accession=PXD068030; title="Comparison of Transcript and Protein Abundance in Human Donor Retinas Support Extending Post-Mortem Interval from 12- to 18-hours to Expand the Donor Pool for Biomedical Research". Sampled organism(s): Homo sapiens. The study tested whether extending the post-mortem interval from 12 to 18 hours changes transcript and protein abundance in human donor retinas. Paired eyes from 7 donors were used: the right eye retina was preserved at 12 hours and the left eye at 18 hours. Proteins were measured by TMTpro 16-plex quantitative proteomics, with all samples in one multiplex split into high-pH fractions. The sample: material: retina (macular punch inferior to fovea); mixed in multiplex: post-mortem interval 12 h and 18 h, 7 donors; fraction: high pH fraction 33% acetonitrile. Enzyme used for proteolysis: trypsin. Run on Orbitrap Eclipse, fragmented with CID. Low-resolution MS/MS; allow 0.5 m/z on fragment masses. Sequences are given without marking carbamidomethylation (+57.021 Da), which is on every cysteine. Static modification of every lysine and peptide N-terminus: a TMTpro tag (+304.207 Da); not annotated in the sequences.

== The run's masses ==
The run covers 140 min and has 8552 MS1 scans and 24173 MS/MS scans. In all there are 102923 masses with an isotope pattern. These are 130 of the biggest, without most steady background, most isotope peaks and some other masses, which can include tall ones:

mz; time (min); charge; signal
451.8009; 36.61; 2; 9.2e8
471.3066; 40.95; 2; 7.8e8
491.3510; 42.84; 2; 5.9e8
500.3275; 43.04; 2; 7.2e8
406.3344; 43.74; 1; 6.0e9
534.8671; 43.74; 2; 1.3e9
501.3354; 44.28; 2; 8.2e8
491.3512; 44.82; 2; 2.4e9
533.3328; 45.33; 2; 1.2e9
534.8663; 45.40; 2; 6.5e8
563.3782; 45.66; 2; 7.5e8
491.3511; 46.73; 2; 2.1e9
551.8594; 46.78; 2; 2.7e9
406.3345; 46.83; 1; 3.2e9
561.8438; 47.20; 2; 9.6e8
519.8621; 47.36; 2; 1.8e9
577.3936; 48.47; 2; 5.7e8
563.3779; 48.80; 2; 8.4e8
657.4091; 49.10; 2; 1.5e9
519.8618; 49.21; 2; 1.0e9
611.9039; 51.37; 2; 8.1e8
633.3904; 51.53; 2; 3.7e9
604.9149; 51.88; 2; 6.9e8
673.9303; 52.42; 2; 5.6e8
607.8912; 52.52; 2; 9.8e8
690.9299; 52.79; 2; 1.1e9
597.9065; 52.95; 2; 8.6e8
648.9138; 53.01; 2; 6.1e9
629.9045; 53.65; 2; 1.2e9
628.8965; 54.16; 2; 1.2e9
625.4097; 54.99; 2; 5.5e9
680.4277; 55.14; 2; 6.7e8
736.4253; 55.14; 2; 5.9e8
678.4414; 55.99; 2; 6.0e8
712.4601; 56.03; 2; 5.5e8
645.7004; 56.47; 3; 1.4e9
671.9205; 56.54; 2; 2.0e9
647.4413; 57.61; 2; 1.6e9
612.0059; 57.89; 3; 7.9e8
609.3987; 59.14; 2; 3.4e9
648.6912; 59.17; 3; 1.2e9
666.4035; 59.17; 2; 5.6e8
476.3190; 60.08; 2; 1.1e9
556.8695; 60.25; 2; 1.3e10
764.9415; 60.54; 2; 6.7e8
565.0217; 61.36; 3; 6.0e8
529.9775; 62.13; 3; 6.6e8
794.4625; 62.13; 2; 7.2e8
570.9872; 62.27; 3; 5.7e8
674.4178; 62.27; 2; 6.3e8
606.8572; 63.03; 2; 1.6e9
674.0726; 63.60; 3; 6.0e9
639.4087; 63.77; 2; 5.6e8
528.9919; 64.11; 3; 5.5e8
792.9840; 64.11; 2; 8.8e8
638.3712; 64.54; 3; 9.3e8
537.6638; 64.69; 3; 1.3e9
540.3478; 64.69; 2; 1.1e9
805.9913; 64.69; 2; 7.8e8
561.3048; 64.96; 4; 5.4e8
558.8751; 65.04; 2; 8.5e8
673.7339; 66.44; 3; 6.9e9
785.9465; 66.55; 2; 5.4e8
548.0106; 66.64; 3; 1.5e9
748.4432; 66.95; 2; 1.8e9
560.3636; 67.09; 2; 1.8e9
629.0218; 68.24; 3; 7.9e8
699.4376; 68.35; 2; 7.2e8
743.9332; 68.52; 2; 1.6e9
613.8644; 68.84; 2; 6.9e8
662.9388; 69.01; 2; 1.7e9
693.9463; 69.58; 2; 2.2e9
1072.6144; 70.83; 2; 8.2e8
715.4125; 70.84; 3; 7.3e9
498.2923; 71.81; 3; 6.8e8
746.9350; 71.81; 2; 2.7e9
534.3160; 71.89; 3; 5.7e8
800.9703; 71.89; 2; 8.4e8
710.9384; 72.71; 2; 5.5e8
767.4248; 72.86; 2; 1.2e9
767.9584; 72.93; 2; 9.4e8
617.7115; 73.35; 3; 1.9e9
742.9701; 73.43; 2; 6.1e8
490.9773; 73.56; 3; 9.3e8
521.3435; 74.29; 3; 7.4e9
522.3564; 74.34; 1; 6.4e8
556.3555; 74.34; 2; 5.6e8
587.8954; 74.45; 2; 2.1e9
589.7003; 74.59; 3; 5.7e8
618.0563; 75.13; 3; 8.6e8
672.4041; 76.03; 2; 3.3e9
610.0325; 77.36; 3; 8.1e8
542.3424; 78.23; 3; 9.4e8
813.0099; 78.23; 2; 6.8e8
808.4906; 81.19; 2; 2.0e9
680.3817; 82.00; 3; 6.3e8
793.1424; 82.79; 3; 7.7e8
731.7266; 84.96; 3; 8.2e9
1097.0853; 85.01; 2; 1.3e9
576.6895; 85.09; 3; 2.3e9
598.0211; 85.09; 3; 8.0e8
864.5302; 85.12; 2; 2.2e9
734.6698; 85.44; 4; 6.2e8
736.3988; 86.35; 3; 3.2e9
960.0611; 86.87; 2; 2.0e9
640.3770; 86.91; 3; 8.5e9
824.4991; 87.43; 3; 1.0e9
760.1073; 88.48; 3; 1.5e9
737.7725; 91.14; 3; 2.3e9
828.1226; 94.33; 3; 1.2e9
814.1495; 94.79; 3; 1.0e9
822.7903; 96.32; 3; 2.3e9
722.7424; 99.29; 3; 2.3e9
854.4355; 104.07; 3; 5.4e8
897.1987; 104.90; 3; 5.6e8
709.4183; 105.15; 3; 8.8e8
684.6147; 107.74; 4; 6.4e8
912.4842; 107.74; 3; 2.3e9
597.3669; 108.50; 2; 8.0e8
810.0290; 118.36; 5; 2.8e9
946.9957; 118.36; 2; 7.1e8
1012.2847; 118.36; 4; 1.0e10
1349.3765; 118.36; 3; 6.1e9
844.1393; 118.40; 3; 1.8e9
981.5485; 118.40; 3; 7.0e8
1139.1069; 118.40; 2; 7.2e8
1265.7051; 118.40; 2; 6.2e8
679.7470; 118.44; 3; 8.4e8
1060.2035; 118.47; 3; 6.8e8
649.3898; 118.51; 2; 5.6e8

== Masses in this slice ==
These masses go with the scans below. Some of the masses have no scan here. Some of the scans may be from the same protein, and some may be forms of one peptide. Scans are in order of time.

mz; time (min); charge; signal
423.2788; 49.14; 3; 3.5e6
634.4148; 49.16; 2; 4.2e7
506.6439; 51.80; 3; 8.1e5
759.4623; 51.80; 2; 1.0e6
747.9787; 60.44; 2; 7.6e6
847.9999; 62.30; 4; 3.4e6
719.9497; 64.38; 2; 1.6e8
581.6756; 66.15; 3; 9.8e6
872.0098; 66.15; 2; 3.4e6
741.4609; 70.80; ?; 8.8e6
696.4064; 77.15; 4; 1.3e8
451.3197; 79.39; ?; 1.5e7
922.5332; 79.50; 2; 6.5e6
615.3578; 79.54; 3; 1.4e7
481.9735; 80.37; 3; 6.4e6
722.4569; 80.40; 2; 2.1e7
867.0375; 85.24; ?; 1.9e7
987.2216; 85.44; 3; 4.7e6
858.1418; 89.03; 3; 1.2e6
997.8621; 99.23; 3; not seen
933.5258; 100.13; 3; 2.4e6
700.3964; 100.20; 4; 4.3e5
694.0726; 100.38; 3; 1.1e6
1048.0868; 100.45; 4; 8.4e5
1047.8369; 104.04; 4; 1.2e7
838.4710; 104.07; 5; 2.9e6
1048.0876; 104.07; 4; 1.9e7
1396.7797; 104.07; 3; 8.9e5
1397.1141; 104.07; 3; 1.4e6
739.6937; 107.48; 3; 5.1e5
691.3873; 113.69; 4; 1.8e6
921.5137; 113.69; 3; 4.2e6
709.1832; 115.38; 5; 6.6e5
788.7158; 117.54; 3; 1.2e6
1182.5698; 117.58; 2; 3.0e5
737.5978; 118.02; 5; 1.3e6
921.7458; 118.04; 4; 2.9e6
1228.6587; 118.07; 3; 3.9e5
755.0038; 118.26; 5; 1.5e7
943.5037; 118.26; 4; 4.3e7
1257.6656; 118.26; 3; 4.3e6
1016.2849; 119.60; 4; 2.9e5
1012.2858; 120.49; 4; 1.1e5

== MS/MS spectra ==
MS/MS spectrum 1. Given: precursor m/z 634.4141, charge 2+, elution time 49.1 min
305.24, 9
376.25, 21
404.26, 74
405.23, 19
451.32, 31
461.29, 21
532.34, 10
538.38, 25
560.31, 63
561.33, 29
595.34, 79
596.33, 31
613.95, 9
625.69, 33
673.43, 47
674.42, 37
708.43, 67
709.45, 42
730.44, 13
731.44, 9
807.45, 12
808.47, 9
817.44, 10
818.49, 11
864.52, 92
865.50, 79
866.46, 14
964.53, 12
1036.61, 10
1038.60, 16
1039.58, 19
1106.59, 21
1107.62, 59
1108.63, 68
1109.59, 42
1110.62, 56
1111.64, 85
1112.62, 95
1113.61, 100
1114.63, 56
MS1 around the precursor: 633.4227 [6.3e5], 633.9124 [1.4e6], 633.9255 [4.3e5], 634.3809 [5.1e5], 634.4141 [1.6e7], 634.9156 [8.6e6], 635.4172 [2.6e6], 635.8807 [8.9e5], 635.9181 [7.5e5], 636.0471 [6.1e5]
Top hit: VGVLGSK - 0.99
Protein: N(G),N(G)-dimethylarginine dimethylaminohydrolase 1 (DDAH1, O94760)
What each peak is: {"a1": 376.25, "b1": 404.26, "b1 isotope": 405.23, "y1": 451.32, "b2": 461.29, "a3": 532.34, "y2": 538.38, "b3": 560.31, "b3 isotope": 561.33, "y3": 595.34, "y3 isotope": 596.33, "prec-H2O++": 625.69, "b4": 673.43, "y4": 708.43, "b5": 730.44, "y5": 807.45, "b6": 817.44, "y6": 864.52}

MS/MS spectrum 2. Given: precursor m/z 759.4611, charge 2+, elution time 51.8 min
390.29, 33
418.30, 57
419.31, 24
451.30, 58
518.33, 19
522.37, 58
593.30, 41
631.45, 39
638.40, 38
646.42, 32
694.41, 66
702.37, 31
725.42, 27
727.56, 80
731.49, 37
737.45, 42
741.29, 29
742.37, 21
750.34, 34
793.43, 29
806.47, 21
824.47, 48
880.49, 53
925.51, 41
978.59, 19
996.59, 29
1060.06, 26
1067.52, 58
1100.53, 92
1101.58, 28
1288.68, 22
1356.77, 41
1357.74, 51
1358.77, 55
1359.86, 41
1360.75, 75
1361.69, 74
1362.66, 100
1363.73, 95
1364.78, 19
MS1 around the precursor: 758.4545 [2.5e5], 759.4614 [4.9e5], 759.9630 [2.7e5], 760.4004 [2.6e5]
Top hit: LGYSVTAAK - 0.99
Protein: Sideroflexin-3 (SFXN3, Q9BWM7)
What each peak is: {"a1": 390.29, "b1": 418.30, "y1": 451.30, "y2": 522.37, "y3": 593.30, "b3": 638.40, "y4": 694.41, "b4": 725.42, "prec-H2O++": 750.34, "y5": 793.43, "b5-H2O": 806.47, "b5": 824.47, "y6": 880.49, "b6": 925.51, "b7-H2O": 978.59, "b7": 996.59, "b8": 1067.52, "y8": 1100.53, "y8 isotope": 1101.58}

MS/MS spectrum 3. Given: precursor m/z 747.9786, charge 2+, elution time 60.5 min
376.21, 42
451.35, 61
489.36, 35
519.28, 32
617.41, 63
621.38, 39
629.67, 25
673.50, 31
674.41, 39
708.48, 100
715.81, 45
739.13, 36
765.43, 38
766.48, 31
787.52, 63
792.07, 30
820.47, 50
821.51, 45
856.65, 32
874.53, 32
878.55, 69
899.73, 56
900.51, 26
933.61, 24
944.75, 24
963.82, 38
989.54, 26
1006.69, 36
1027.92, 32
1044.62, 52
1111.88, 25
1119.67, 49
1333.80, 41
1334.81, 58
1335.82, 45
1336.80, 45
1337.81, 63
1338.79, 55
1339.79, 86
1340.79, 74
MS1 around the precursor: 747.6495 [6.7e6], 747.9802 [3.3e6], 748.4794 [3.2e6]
Top hit: ALQGISGLK - 0.99
Protein: Serine palmitoyltransferase 1 (SPTLC1, O15269)
What each peak is: {"b1": 376.21, "y1": 451.35, "b2": 489.36, "b3": 617.41, "y3": 621.38, "b4": 674.41, "y4": 708.48, "prec-H2O++": 739.13, "b5": 787.52, "y5": 821.51, "b6": 874.53, "y6": 878.55, "y7-NH3": 989.54, "y7": 1006.69, "b8": 1044.62, "y8": 1119.67}

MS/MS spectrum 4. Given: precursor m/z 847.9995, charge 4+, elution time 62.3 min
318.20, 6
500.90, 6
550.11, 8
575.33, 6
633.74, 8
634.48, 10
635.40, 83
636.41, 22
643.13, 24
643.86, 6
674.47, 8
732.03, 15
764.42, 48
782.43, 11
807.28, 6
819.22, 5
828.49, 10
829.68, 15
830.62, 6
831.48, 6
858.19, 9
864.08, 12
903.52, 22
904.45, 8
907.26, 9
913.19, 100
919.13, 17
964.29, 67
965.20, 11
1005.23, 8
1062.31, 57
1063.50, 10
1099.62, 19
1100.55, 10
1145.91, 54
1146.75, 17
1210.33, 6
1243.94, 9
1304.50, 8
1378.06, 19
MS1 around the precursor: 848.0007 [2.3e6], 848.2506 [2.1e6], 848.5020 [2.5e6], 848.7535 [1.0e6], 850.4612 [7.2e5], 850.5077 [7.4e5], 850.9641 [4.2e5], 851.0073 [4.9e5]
Top hit: AQAVTQPVPLANKPVPAQSTFPSK - 0.90
Protein: YLP motif-containing protein 1 (YLPM1, P49750)
What each peak is: {"y3++": 318.20, "b7++": 500.90, "y7++ or b8++": 550.11, "b3": 575.33, "y9++": 633.74, "y3": 635.40, "y3 isotope": 636.41, "b4": 674.47, "y11++ or y15+++": 732.03, "y16+++": 764.42, "y4": 782.43, "y18+++": 829.68, "b6": 903.52, "b6 isotope": 904.45, "b13++": 964.29, "y13++": 1005.23, "b15++": 1062.31, "b8": 1099.62, "b8 isotope": 1100.55, "y16++": 1145.91, "b18++": 1210.33, "y18++": 1243.94, "b20++": 1304.50, "b21++": 1378.06}

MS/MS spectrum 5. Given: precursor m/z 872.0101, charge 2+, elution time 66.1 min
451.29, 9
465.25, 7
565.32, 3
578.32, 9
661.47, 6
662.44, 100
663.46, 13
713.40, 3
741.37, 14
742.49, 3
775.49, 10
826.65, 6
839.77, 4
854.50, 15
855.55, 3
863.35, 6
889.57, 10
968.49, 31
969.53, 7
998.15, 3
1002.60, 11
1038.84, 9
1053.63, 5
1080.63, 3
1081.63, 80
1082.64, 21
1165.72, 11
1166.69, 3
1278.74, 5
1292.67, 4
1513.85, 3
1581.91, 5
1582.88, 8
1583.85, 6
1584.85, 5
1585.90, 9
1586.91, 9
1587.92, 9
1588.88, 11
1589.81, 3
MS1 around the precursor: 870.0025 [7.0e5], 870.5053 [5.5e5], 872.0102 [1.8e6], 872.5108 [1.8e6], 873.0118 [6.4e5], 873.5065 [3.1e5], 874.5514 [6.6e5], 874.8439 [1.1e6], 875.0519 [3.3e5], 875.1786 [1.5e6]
Top hit: CIYLNIPNK - 0.99
Protein: N(G),N(G)-dimethylarginine dimethylaminohydrolase 1 (DDAH1, O94760)
What each peak is: {"y1": 451.29, "b1": 465.25, "y2": 565.32, "b2": 578.32, "y3": 662.44, "y3 isotope": 663.46, "a3": 713.40, "b3": 741.37, "b3 isotope": 742.49, "y4": 775.49, "b4": 854.50, "b4 isotope": 855.55, "y5": 889.57, "b5": 968.49, "b5 isotope": 969.53, "y6": 1002.60, "a6": 1053.63, "b6": 1081.63, "b6 isotope": 1082.64, "y7": 1165.72, "y7 isotope": 1166.69, "y8": 1278.74, "b8": 1292.67}

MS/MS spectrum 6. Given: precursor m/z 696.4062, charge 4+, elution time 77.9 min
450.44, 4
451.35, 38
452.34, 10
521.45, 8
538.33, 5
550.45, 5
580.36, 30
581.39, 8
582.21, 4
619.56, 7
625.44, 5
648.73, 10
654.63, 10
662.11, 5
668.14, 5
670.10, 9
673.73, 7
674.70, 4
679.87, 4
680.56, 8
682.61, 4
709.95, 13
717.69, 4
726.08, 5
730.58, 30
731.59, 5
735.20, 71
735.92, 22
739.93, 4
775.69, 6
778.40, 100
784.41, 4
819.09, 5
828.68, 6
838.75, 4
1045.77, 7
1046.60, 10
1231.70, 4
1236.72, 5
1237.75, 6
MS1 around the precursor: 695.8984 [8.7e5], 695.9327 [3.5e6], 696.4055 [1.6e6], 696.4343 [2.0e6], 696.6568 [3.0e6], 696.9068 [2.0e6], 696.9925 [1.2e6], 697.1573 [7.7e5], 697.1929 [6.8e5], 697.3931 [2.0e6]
Top hit: LKDHMLIPVSMSELEK - 0.99
Protein: N(G),N(G)-dimethylarginine dimethylaminohydrolase 1 (DDAH1, O94760)
What each peak is: {"y1": 451.35, "y1 isotope": 452.34, "y2": 580.36, "y2 isotope": 581.39, "b12-H2O+++ or b12-NH3+++": 648.73, "b12+++": 654.63, "y10-H2O++": 709.95, "b7++": 730.58, "b14+++": 735.20, "y11++": 775.69, "b15+++": 778.40, "b9++": 828.68, "b13++": 1045.77}

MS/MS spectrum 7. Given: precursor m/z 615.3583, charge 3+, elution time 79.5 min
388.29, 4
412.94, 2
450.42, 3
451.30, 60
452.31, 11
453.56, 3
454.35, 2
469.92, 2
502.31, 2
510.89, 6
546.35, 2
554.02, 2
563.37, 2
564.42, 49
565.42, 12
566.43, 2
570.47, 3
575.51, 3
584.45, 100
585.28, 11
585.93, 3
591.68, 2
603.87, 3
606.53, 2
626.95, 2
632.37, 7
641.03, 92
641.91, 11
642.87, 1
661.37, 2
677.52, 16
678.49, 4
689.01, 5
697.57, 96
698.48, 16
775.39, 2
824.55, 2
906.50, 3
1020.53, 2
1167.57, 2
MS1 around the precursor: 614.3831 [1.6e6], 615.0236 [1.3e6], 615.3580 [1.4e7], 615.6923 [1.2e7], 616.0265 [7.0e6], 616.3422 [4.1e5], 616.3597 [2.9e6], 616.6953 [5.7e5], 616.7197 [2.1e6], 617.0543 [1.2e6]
Top hit: DIQNMNFLLK - 0.99
Protein: Kinectin (KTN1, Q86UP2)
What each peak is: {"b4++": 388.29, "y4++": 412.94, "y1": 451.30, "y1 isotope": 452.31, "b6++": 510.89, "y2": 564.42, "y2 isotope": 565.42, "b7-H2O++": 575.51, "b7++": 584.45, "b8++": 641.03, "b3": 661.37, "y3": 677.52, "y3 isotope": 678.49, "b9++": 697.57, "y4": 824.55, "b5": 906.50, "b6": 1020.53, "b7": 1167.57}

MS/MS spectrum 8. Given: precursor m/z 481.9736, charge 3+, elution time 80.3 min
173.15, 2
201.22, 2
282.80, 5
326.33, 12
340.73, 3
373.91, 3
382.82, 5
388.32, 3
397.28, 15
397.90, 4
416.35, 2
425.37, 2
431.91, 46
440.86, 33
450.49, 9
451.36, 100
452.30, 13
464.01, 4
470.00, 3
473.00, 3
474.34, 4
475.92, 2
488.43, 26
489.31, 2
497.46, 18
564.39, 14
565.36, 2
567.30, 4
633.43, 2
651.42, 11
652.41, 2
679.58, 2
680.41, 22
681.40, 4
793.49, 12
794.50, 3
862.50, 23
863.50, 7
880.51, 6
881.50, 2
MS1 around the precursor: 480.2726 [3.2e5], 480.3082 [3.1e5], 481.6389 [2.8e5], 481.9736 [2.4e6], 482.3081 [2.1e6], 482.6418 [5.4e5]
Top hit: DFLLSLK - 0.99
Protein: Kinectin (KTN1, Q86UP2)
What each peak is: {"y2++": 282.80, "y3++": 326.33, "y4-H2O++": 373.91, "y4++": 382.82, "b4-H2O++": 388.32, "b4++": 397.28, "b5-H2O++": 431.91, "b5++": 440.86, "y1": 451.36, "y1 isotope": 452.30, "b6-H2O++": 488.43, "b6++": 497.46, "y2": 564.39, "y2 isotope": 565.36, "b2": 567.30, "y3-H2O": 633.43, "y3": 651.42, "b3": 680.41, "b3 isotope": 681.40, "b4": 793.49, "b4 isotope": 794.50, "b5-H2O": 862.50, "b5-H2O isotope": 863.50, "b5": 880.51, "b5 isotope": 881.50}

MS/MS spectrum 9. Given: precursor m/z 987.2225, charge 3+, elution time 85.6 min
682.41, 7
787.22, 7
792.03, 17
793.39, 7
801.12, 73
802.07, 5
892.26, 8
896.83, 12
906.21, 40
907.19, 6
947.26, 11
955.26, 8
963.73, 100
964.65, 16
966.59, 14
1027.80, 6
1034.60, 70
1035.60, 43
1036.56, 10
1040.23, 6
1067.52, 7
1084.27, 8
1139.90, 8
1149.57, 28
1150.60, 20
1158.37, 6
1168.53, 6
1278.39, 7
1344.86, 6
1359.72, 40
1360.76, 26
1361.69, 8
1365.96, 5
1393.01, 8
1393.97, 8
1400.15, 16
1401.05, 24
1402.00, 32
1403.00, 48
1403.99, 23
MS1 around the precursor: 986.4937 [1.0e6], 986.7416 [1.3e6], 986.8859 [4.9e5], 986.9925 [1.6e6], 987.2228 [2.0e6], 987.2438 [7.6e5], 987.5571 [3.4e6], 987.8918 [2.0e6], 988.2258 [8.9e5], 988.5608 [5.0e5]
Top hit: TFEGNLTTKPIN[Deamidated]GAIFIFNPR - 0.98
Protein: Pre-mRNA-processing-splicing factor 8 (PRPF8, Q6P2Q9)
What each peak is: {"b3": 682.41, "y6": 793.39, "b9++": 801.12, "b11++": 906.21, "y14++": 947.26, "b12++": 963.73, "b6": 966.59, "b14++": 1027.80, "y9": 1034.60, "y9 isotope": 1035.60, "b7": 1067.52, "b15++": 1084.27, "y18++": 1139.90, "y10": 1149.57, "b8": 1168.53, "b19++": 1344.86, "y12": 1359.72, "y12 isotope": 1360.76, "b20++": 1393.01}

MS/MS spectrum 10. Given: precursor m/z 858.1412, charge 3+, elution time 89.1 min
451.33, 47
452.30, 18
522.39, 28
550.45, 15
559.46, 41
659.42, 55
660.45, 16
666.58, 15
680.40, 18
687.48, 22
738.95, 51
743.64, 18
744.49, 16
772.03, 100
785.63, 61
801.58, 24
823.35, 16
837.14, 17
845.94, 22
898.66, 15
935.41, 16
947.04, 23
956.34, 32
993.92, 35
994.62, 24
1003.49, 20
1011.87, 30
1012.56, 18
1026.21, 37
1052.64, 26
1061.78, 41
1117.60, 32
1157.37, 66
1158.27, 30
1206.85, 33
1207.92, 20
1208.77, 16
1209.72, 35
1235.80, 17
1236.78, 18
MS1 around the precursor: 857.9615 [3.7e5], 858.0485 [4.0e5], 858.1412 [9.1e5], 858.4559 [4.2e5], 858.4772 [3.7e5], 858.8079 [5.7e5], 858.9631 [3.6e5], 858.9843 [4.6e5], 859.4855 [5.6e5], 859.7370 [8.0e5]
Top hit: YLVGLFEDTNLCAIHAK - 0.99
Protein: Histone H3.3 (H3-3A, P84243) (or a close relative)
What each peak is: {"y1": 451.33, "y1 isotope": 452.30, "y2": 522.39, "y3": 659.42, "y3 isotope": 660.45, "y9++": 666.58, "b3": 680.40, "b11++": 785.63, "y14++": 947.04, "y6": 1003.49, "b15++": 1026.21, "b16-H2O++": 1052.64, "b16++": 1061.78}

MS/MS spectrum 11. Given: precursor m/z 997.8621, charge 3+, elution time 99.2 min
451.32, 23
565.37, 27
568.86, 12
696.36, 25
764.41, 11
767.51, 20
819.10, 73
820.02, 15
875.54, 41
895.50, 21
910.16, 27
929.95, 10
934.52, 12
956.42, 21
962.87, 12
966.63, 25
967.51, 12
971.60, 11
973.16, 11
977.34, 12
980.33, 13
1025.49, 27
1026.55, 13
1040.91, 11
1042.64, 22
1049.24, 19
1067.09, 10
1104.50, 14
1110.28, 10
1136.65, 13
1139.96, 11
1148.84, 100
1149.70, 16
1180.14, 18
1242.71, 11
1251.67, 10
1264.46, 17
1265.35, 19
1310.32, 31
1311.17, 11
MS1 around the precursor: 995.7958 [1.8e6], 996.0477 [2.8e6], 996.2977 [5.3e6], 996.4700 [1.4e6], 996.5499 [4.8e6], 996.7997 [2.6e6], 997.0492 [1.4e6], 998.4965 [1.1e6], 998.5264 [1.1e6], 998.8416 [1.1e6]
Top hit: AVTGYNDPETGNIISLFQAMNK - 0.99
Protein: Desmoplakin (DSP, P15924)
What each peak is: {"y1": 451.32, "y2": 565.37, "y3": 696.36, "y4": 767.51, "b13++": 819.10, "b14++": 875.54, "y5": 895.50, "b15-H2O++": 910.16, "b16-H2O++": 966.63, "b7": 1025.49, "b7 isotope": 1026.55, "y6": 1042.64, "b17++": 1049.24, "b19++": 1148.84, "y18++": 1180.14, "y8": 1242.71, "b9": 1251.67}

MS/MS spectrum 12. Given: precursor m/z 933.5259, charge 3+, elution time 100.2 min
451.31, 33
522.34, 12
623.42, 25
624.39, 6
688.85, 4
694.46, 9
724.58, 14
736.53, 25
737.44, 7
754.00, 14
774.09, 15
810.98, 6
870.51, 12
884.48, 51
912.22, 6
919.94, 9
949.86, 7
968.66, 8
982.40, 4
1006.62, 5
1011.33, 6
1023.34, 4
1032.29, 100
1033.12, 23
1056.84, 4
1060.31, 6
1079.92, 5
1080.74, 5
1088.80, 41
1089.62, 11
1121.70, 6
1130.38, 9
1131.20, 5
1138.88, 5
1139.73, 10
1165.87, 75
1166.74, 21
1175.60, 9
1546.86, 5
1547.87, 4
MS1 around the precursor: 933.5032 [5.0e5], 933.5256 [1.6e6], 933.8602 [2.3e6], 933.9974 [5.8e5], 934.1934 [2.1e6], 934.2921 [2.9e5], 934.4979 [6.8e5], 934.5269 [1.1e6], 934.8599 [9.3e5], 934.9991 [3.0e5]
Top hit: LFEPSNGTLLAVMDGNVITAK - 0.90
Protein: Ketimine reductase mu-crystallin (CRYM, Q14894)
What each peak is: {"y1": 451.31, "y2": 522.34, "y3": 623.42, "y3 isotope": 624.39, "b10++": 688.85, "b3": 694.46, "b11++": 724.58, "y4": 736.53, "y4 isotope": 737.44, "b12++": 774.09, "b16++": 982.40, "y7": 1006.62, "b17++": 1032.29, "b18++": 1088.80, "y8": 1121.70, "b19-H2O++": 1130.38, "b20-H2O++": 1165.87, "b12": 1546.86, "b12 isotope": 1547.87}

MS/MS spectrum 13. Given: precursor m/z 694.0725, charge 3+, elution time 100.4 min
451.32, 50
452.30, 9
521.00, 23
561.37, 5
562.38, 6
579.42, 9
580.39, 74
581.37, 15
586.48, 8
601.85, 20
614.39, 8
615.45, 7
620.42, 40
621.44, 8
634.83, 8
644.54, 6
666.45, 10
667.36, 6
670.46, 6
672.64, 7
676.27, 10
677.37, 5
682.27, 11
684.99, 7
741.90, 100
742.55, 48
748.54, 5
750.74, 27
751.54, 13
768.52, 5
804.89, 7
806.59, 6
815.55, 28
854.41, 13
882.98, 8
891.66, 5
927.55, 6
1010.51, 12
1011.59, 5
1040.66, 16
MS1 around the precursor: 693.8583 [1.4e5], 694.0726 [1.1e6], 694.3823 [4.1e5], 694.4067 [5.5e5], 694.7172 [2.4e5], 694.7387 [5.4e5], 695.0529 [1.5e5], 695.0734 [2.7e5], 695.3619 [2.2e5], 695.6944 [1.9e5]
Top hit: MAIPPLIMDTLEK - 0.99
Protein: Sideroflexin-3 (SFXN3, Q9BWM7)
What each peak is: {"y1": 451.32, "y1 isotope": 452.30, "y6++ or b7++": 521.00, "y2-H2O": 562.38, "y2": 580.39, "y2 isotope": 581.37, "b8++": 586.48, "b3": 620.42, "b3 isotope": 621.44, "b9-H2O++": 634.83, "y9++": 682.27, "b11-H2O++": 741.90, "b12-H2O++": 806.59, "b12++": 815.55, "b6": 927.55, "b7 or y6": 1040.66}

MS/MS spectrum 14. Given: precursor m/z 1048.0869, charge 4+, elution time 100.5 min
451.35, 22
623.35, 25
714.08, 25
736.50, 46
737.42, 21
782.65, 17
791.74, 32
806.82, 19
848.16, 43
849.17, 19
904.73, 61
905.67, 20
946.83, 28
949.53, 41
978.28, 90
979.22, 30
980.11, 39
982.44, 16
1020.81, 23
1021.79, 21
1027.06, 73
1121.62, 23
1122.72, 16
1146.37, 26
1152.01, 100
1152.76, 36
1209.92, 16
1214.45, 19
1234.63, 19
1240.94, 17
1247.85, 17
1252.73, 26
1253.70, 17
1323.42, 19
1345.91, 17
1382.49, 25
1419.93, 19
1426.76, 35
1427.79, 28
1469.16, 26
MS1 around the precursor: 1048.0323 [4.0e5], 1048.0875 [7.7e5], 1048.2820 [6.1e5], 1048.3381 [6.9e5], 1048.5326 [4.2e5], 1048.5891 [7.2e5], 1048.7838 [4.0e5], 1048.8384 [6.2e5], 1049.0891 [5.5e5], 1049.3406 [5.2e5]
Top hit: GITSVVPSHQATVLLFEPSNGTLLAVMDGNVITAK isolated at M+1 - 0.80 or GITSVVPSHQATVLLFEPSN[Deamidated]GTLLAVMDGNVITAK - 0.05
Either deamidation, or the instrument picked a heavier isotope.
Protein: Ketimine reductase mu-crystallin (CRYM, Q14894)
What each peak is (top candidate): {"y1": 451.35, "y3": 623.35, "y4": 736.50, "y4 isotope": 737.42, "b13++": 791.74, "b14++": 848.16, "b15++": 904.73, "y6": 949.53, "b16++": 978.28, "y8": 1121.62, "y8 isotope": 1122.72, "y9-H2O": 1234.63, "y21++": 1247.85, "y9": 1252.73, "y9 isotope": 1253.70, "b26++": 1469.16}

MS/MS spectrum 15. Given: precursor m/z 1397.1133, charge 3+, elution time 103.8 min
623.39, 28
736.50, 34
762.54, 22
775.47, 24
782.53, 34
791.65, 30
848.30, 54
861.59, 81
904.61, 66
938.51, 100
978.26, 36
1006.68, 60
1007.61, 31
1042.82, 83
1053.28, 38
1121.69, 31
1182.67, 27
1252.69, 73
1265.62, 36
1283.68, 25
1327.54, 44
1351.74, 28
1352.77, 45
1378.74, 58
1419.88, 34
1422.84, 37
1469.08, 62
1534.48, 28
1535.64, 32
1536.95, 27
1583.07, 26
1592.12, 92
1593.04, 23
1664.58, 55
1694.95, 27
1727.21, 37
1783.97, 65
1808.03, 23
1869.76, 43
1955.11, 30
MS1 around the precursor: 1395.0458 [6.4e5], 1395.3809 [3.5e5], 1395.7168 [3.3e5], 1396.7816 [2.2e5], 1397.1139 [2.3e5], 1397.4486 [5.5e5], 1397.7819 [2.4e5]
Top hit: GITSVVPSHQATVLLFEPSNGTLLAVMDGNVITAK isolated at M+1 - 0.55 or GITSVVPSHQATVLLFEPSN[Deamidated]GTLLAVMDGNVITAK - 0.40
Either deamidation, or the instrument picked a heavier isotope.
Protein: Ketimine reductase mu-crystallin (CRYM, Q14894)
What each peak is (top candidate): {"y3": 623.39, "y4": 736.50, "b5": 762.54, "b13++": 791.65, "b14++": 848.30, "b6": 861.59, "b15++": 904.61, "b16++": 978.26, "y7": 1006.68, "y7 isotope": 1007.61, "b17++": 1042.82, "y18++": 1053.28, "y8": 1121.69, "b9": 1182.67, "y9": 1252.69, "b23++": 1327.54, "y10": 1351.74, "y11": 1422.84, "b26++": 1469.08, "b27++": 1534.48, "b28-H2O++": 1583.07, "b28++": 1592.12, "y29++": 1664.58, "b14": 1694.95, "b31++": 1727.21, "b15": 1808.03, "b34++": 1869.76, "b16": 1955.11}

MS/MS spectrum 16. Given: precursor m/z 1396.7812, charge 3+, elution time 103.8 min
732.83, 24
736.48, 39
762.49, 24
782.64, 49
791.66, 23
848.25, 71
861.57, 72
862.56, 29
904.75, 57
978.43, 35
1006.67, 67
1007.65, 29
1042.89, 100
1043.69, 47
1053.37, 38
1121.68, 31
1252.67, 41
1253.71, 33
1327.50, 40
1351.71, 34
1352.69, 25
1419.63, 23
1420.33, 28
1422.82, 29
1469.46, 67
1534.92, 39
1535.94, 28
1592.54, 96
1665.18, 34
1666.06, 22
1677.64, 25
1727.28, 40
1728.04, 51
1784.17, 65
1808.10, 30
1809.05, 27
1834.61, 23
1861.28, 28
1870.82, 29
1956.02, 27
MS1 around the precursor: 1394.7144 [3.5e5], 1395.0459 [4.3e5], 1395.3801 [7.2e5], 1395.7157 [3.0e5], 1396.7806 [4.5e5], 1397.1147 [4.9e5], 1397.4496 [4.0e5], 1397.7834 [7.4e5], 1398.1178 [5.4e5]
Relative to scan 12, the neutral mass is about 1389.77 Da heavier. The peaks in common include scan 12's y4, y7 and y8. Shifted by that mass, divided by the ion's charge: scan 12's b11++ to 1419.63 (b25++ here), b16++ to 1677.64 (b30++ here), b17++ to 1727.28 (b31++ here).
Top hit: GITSVVPSHQATVLLFEPSNGTLLAVMDGNVITAK - 0.90
Protein: Ketimine reductase mu-crystallin (CRYM, Q14894)
What each peak is: {"y4": 736.48, "b5": 762.49, "b13++": 791.66, "b14++": 848.25, "b6": 861.57, "b6 isotope": 862.56, "b15++": 904.75, "b16++": 978.43, "y7": 1006.67, "y7 isotope": 1007.65, "b17++": 1042.89, "y18++": 1053.37, "y8": 1121.68, "y9": 1252.67, "y9 isotope": 1253.71, "b23++": 1327.50, "y10": 1351.71, "y10 isotope": 1352.69, "b25++": 1419.63, "y11": 1422.82, "y12": 1535.94, "b30++": 1677.64, "b31++": 1727.28, "b15": 1808.10, "b15 isotope": 1809.05}

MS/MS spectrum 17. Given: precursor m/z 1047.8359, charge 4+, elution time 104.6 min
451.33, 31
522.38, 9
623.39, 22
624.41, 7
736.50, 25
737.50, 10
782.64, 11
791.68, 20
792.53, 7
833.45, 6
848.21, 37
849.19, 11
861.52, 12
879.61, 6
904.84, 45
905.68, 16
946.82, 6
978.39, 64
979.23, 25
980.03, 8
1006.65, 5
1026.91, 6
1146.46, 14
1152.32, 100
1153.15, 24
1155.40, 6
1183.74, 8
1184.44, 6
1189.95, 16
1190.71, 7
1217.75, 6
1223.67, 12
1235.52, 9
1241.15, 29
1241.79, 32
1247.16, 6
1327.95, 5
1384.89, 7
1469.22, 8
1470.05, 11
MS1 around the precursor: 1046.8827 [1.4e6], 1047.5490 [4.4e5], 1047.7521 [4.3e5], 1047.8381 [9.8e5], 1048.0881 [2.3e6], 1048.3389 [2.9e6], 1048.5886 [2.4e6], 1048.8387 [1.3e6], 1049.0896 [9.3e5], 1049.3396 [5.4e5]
Same neutral mass as scan 16, in a different charge state. The peaks in common include scan 16's b6, b13++, b14++, b15++, b16++, y4 and y7.
Top hit: GITSVVPSHQATVLLFEPSNGTLLAVMDGNVITAK - 0.90
Protein: Ketimine reductase mu-crystallin (CRYM, Q14894)
What each peak is: {"y1": 451.33, "y2": 522.38, "y3": 623.39, "y3 isotope": 624.41, "y4": 736.50, "y4 isotope": 737.50, "b13-H2O++": 782.64, "b13++": 791.68, "b14++": 848.21, "b6": 861.52, "b15++": 904.84, "b16++": 978.39, "y7": 1006.65}

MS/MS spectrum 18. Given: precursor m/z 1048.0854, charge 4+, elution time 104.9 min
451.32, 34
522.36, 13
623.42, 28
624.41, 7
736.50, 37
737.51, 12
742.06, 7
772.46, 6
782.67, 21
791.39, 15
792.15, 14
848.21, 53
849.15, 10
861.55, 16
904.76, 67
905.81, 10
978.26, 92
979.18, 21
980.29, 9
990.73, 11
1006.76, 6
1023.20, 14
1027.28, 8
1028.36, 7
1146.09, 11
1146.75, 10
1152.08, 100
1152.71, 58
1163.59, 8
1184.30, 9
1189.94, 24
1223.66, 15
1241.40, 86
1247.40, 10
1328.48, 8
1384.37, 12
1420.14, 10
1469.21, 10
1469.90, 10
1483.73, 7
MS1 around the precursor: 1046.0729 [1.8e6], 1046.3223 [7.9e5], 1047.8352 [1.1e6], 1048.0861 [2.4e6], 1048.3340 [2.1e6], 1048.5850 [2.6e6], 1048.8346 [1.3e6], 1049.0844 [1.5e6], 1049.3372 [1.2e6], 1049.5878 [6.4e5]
Relative to scan 16, the neutral mass is about 0.99 Da heavier. Recurring here: that scan's b6, b13++, b14++, b15++, b16++, y4 and y7.
Top hit: GITSVVPSHQATVLLFEPSN[Deamidated]GTLLAVMDGNVITAK - 0.55 or GITSVVPSHQATVLLFEPSNGTLLAVMDGNVITAK isolated at M+1 - 0.25
Either deamidation, or the instrument picked a heavier isotope.
Protein: Ketimine reductase mu-crystallin (CRYM, Q14894), if the peptide is right
What each peak is (top candidate): {"y1": 451.32, "y2": 522.36, "y3": 623.42, "y3 isotope": 624.41, "y4": 736.50, "y4 isotope": 737.51, "b12++": 742.06, "b13++": 791.39, "b14++": 848.21, "b6": 861.55, "b15++": 904.76, "b16++": 978.26, "y7": 1006.76, "b24++": 1384.37, "b25++": 1420.14, "b26++": 1469.21}

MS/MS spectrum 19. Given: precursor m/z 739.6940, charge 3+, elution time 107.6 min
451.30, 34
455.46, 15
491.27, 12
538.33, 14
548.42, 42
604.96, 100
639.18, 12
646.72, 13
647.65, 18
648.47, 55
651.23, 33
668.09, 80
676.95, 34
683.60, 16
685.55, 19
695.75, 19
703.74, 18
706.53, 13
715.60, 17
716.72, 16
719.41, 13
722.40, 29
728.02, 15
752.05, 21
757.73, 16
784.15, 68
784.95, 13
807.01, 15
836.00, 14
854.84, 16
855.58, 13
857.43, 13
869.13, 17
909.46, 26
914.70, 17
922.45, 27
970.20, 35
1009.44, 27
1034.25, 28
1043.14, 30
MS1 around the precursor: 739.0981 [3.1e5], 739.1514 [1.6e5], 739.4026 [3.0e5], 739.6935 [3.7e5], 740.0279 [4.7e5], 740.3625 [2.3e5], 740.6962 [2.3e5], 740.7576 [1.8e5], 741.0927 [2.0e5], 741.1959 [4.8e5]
Top hit: CPALYWLSGLTCTEQN - 0.90
Protein: S-formylglutathione hydrolase (ESD, P10768)
What each peak is: {"y4": 491.27, "b6++": 548.42, "b7++": 604.96, "b8++": 648.47, "y5": 651.23, "b9-H2O++": 668.09, "b9++": 676.95, "b11++": 784.15, "b5": 909.46, "b13++": 914.70, "y8": 922.45, "b14-H2O++": 970.20, "y9": 1009.44, "b15++": 1043.14}

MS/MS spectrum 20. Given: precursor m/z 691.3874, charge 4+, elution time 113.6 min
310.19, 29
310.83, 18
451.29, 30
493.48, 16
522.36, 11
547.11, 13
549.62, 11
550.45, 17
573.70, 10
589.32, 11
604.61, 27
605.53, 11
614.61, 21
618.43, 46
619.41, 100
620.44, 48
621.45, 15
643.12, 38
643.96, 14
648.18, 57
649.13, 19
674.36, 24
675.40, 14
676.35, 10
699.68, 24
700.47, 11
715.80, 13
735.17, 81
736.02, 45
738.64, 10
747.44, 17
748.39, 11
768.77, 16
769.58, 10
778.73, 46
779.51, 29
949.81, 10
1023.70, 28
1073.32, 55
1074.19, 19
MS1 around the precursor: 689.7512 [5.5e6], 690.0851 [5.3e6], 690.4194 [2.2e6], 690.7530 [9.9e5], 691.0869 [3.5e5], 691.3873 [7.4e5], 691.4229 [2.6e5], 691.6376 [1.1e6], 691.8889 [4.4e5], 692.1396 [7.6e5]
Top hit: FFSEAVIEGLASDGGLFVPAK - 0.90
Protein: Threonine synthase-like 1 (THNSL1, Q8IYQ7)
What each peak is: {"y3++": 310.19, "y1": 451.29, "y2": 522.36, "y8++": 547.11, "y9++": 604.61, "y3": 619.41, "y3 isotope": 620.44, "b9++": 643.12, "y10++": 648.18, "b10++": 699.68, "b11++": 735.17, "y13++": 768.77, "b12++": 778.73, "b16++": 949.81}

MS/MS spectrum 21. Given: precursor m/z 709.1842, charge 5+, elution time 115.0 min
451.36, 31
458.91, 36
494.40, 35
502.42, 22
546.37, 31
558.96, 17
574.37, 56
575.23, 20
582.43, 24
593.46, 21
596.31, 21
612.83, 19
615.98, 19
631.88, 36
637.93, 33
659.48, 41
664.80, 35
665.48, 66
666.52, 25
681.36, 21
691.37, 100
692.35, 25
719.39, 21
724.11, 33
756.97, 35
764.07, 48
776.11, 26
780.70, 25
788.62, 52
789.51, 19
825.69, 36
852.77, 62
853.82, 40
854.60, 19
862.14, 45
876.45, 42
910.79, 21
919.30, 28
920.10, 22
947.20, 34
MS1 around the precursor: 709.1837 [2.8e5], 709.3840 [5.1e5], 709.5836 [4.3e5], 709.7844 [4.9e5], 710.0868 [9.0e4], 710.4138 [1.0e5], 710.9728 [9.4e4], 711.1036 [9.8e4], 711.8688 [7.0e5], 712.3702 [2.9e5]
Top hit: IGALQEASEAYLVGLFEDTNLCAIHAK - 0.99
Protein: Histone H3.3 (H3-3A, P84243)
What each peak is: {"y1": 451.36, "y6++": 502.42, "b3": 546.37, "y7++": 558.96, "y13+++": 612.83, "y8++": 615.98, "y14+++": 631.88, "y3 or b4": 659.48, "y17+++": 756.97, "b12++": 776.11, "y18+++": 780.70, "b13++": 825.69, "y20+++": 852.77, "y21+++": 876.45, "b15++": 910.79, "y14++": 947.20}

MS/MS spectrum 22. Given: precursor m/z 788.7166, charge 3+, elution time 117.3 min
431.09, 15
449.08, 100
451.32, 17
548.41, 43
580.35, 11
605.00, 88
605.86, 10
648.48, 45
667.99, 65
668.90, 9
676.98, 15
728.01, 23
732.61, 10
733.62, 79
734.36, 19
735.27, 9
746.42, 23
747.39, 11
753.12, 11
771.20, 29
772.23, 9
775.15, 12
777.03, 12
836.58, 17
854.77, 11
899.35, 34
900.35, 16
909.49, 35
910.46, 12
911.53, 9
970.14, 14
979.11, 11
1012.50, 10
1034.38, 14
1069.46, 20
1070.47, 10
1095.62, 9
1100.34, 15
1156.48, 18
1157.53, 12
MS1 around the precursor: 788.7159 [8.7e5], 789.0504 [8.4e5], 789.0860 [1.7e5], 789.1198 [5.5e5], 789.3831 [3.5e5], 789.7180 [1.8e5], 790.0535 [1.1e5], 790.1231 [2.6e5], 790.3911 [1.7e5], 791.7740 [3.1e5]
Against scan 19, the neutral mass is about 147.07 Da heavier. Recurring here: scan 19's b5, b6++, b7++, b8++ and b9++. Moved by the same mass: scan 19's y8 to 1069.46 (y9 here), y9 to 1156.48 (y10 here).
Top hit: CPALYWLSGLTCTEQNF - 0.90
Protein: S-formylglutathione hydrolase (ESD, P10768)
What each peak is: {"b6++": 548.41, "b7++": 605.00, "b8++": 648.48, "b9-H2O++": 667.99, "b9++": 676.98, "b10++": 733.62, "b4": 746.42, "b4 isotope": 747.39, "b11-H2O++": 775.15, "y7": 899.35, "y7 isotope": 900.35, "b5": 909.49, "b5 isotope": 910.46, "b14-H2O++": 970.14, "b14++": 979.11, "y8": 1012.50, "y9": 1069.46, "y9 isotope": 1070.47, "b6": 1095.62, "b16++": 1100.34, "y10": 1156.48, "y10 isotope": 1157.53}

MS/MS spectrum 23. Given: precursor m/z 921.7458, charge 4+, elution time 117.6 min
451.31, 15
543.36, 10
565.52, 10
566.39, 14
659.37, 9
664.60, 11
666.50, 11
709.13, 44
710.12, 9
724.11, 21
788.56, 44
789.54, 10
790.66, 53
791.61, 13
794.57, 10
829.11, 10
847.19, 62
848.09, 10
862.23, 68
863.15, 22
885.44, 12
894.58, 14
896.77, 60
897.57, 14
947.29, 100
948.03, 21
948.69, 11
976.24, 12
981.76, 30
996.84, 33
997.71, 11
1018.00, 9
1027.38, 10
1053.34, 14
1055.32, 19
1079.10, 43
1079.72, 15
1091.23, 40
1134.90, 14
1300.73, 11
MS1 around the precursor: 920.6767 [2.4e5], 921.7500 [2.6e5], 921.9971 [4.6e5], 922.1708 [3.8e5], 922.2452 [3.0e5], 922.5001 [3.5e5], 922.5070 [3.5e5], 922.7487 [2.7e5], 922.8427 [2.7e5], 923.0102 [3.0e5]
Against scan 21, the neutral mass is about 142.07 Da heavier. The peaks in common include scan 21's y1 and y14++. Moved by the same mass, divided by the ion's charge: scan 21's b12++ to 847.19 (b14++ here), b13++ to 896.77 (b15++ here), b15++ to 981.76 (b17++ here).
Top hit: AAIGALQEASEAYLVGLFEDTNLCAIHAK - 0.90
Protein: Histone H3.3 (H3-3A, P84243)
What each peak is: {"y1": 451.31, "b9++": 565.52, "y3": 659.37, "y9++": 666.50, "b12++": 709.13, "y10++": 724.11, "y11++": 788.56, "b13++": 790.66, "b14++": 847.19, "y12++": 862.23, "b15++": 896.77, "y14++": 947.29, "b17++": 981.76, "y15++": 996.84, "y16++": 1053.34, "b18++": 1055.32, "y17++": 1134.90}

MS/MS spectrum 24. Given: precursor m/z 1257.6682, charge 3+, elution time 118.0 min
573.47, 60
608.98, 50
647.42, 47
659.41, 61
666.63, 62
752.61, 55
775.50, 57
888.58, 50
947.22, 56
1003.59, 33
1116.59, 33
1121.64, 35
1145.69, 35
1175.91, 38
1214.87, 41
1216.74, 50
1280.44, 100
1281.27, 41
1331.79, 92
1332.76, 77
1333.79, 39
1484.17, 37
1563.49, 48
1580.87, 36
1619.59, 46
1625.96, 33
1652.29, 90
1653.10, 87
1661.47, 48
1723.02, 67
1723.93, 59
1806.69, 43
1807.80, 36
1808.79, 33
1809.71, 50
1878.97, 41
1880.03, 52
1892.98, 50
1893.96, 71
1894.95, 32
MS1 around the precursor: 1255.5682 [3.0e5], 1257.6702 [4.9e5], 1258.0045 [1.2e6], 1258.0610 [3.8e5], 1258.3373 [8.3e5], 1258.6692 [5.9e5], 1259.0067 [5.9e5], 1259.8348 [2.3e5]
Against scan 23, this peptide measures about 87.03 Da heavier. The peaks in common include scan 23's y3, y9++ and y14++.
Top hit: SAAIGALQEASEAYLVGLFEDTNLCAIHAK - 0.90
Protein: Histone H3.3 (H3-3A, P84243)
What each peak is: {"b4": 647.42, "y3": 659.41, "y9++": 666.63, "b6": 775.50, "b7": 888.58, "y14++": 947.22, "y6": 1003.59, "y7": 1116.59, "b9": 1145.69, "b10": 1216.74, "y9": 1331.79, "y9 isotope": 1332.76, "y27++": 1619.59, "y12": 1723.02, "y12 isotope": 1723.93, "b16": 1878.97, "b16 isotope": 1880.03, "y14": 1892.98, "y14 isotope": 1893.96}

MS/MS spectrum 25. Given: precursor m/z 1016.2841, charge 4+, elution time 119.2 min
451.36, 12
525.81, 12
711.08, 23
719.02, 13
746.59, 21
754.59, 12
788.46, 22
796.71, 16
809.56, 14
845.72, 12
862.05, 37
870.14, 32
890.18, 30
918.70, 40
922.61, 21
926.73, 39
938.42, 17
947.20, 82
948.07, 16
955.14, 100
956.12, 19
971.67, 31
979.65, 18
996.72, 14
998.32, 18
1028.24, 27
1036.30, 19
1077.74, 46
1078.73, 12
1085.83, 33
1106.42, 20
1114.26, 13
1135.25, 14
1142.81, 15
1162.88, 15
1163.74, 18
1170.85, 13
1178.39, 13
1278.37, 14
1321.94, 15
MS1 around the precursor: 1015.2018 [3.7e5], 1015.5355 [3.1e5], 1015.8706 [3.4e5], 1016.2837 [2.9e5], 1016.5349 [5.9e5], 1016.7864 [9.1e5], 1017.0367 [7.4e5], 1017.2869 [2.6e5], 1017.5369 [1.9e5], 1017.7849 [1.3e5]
Top hit: FQSAAIGALQEASEAYLVGLFEDTNLCAIH[Oxidation]AK - 0.30
Protein: Histone H3.3 (H3-3A, P84243), if the peptide is right
What each peak is: {"y1": 451.36, "b11++": 711.08, "b12++": 746.59, "y4": 788.46, "y11++": 796.71, "b5": 809.56, "y12++": 870.14, "b15++": 890.18, "b6": 922.61, "y13++": 926.73, "y14++": 955.14, "b16++": 971.67, "b7": 979.65, "b17++": 1028.24, "b18++": 1077.74, "b19++": 1106.42, "y17++": 1142.81, "b20++": 1162.88, "b9": 1163.74, "y18++": 1178.39, "y21++": 1321.94}

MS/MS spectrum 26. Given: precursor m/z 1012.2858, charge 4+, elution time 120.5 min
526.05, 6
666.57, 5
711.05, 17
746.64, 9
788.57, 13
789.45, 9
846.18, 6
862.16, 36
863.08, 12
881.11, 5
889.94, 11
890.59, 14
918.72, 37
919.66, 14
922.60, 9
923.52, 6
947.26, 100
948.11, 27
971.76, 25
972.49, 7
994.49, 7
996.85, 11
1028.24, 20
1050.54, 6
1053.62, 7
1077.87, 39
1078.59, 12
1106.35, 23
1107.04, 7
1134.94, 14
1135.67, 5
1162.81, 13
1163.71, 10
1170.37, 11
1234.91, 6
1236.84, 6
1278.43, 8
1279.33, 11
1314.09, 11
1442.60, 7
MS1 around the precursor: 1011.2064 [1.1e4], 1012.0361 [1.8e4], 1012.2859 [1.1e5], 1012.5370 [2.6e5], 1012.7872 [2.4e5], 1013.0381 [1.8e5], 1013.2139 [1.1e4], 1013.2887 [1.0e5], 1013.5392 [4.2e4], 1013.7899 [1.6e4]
Against scan 24, the neutral mass is about 275.13 Da heavier. Recurring here: scan 24's y9++ and y14++. Shifted by that mass: that scan's b4 to 922.60 (b6 here), b6 to 1050.54 (b8 here).
Top hit: FQSAAIGALQEASEAYLVGLFEDTNLCAIHAK - 0.90
Protein: Histone H3.3 (H3-3A, P84243)
What each peak is: {"y9++": 666.57, "b11++": 711.05, "b12++": 746.64, "y11++": 788.57, "y12++": 862.16, "b15++": 889.94, "y13++": 918.72, "b6": 922.60, "b6 isotope": 923.52, "y14++": 947.26, "b16++": 971.76, "y15++": 996.85, "b17++": 1028.24, "b8": 1050.54, "b18++": 1077.87, "b19++": 1106.35, "y17++": 1134.94, "a9": 1135.67, "b20++": 1162.81, "y18++": 1170.37, "y19++": 1234.91, "y20++": 1278.43, "y21++": 1314.09, "y23++": 1442.60}

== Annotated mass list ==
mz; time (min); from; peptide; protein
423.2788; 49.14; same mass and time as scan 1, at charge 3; VGVLGSK; DDAH1
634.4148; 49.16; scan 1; VGVLGSK; DDAH1
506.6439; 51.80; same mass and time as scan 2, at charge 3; LGYSVTAAK; SFXN3
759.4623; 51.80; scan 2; LGYSVTAAK; SFXN3
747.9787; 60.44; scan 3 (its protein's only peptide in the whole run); ALQGISGLK; SPTLC1 (rests on one peptide)
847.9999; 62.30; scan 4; AQAVTQPVPLANKPVPAQSTFPSK; YLPM1
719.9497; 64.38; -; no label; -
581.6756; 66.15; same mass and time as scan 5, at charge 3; CIYLNIPNK; DDAH1
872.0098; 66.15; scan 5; CIYLNIPNK; DDAH1
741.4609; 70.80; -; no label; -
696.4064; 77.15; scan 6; LKDHMLIPVSMSELEK; DDAH1
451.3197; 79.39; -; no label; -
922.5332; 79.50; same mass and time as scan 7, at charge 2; DIQNMNFLLK; KTN1
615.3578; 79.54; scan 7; DIQNMNFLLK; KTN1
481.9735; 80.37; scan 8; DFLLSLK; KTN1
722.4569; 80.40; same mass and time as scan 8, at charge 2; DFLLSLK; KTN1
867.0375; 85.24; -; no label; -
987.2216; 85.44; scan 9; TFEGNLTTKPIN[Deamidated]GAIFIFNPR; PRPF8
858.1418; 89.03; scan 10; YLVGLFEDTNLCAIHAK; H3-3A (or a close relative)
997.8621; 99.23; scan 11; AVTGYNDPETGNIISLFQAMNK; DSP
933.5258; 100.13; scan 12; LFEPSNGTLLAVMDGNVITAK; CRYM
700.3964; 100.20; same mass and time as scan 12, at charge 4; LFEPSNGTLLAVMDGNVITAK; CRYM
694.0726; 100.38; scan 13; MAIPPLIMDTLEK; SFXN3
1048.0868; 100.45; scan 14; GITSVVPSHQATVLLFEPSNGTLLAVMDGNVITAK isolated at M+1 (uncertain); CRYM
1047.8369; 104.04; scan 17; GITSVVPSHQATVLLFEPSNGTLLAVMDGNVITAK; CRYM
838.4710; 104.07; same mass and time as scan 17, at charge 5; GITSVVPSHQATVLLFEPSNGTLLAVMDGNVITAK; CRYM
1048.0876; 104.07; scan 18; GITSVVPSHQATVLLFEPSN[Deamidated]GTLLAVMDGNVITAK (uncertain); CRYM, if the peptide is right
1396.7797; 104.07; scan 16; GITSVVPSHQATVLLFEPSNGTLLAVMDGNVITAK; CRYM
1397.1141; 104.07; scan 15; GITSVVPSHQATVLLFEPSNGTLLAVMDGNVITAK isolated at M+1 (uncertain); CRYM
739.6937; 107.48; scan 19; CPALYWLSGLTCTEQN; ESD
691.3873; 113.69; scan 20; FFSEAVIEGLASDGGLFVPAK; THNSL1
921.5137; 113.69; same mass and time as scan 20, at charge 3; FFSEAVIEGLASDGGLFVPAK; THNSL1
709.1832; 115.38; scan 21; IGALQEASEAYLVGLFEDTNLCAIHAK; H3-3A
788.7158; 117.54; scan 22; CPALYWLSGLTCTEQNF; ESD
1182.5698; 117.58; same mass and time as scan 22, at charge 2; CPALYWLSGLTCTEQNF; ESD
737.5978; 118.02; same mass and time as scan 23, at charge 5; AAIGALQEASEAYLVGLFEDTNLCAIHAK; H3-3A
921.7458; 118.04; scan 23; AAIGALQEASEAYLVGLFEDTNLCAIHAK; H3-3A
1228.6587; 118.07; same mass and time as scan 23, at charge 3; AAIGALQEASEAYLVGLFEDTNLCAIHAK; H3-3A
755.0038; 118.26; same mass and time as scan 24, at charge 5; SAAIGALQEASEAYLVGLFEDTNLCAIHAK; H3-3A
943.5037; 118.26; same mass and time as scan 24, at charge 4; SAAIGALQEASEAYLVGLFEDTNLCAIHAK; H3-3A
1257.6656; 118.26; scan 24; SAAIGALQEASEAYLVGLFEDTNLCAIHAK; H3-3A
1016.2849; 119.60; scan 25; FQSAAIGALQEASEAYLVGLFEDTNLCAIH[Oxidation]AK (only a guess); H3-3A, if the peptide is right
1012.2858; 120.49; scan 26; FQSAAIGALQEASEAYLVGLFEDTNLCAIHAK; H3-3A

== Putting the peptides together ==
- Scans 1, 5 and 6: 3 peptides of N(G),N(G)-dimethylarginine dimethylaminohydrolase 1 (DDAH1, O94760). These scans cover residues 51-57, 222-230 and 252-267 of its 285 residues.
- Scans 2 and 13: 2 peptides of Sideroflexin-3 (SFXN3, Q9BWM7). These scans cover residues 214-222 and 240-252 of its 321 residues.
- Scans 7 and 8: 2 peptides of Kinectin (KTN1, Q86UP2). These scans cover residues 286-292 and 639-648 of its 1357 residues.
- Scans 10, 21, 23, 24 and 26: 5 peptides of Histone H3.3 (H3-3A, P84243). These scans cover residues 85-116 of its 136 residues. 1 of the peptides could also come from a close relative. Scan 25 may belong here too.
- Scans 12, 14, 15, 16 and 17: 2 peptides of Ketimine reductase mu-crystallin (CRYM, Q14894). These scans cover residues 84-118 of its 314 residues. Scan 18 may belong here too.
- Scans 19 and 22: 2 peptides of S-formylglutathione hydrolase (ESD, P10768). These scans cover residues 45-61 of its 282 residues.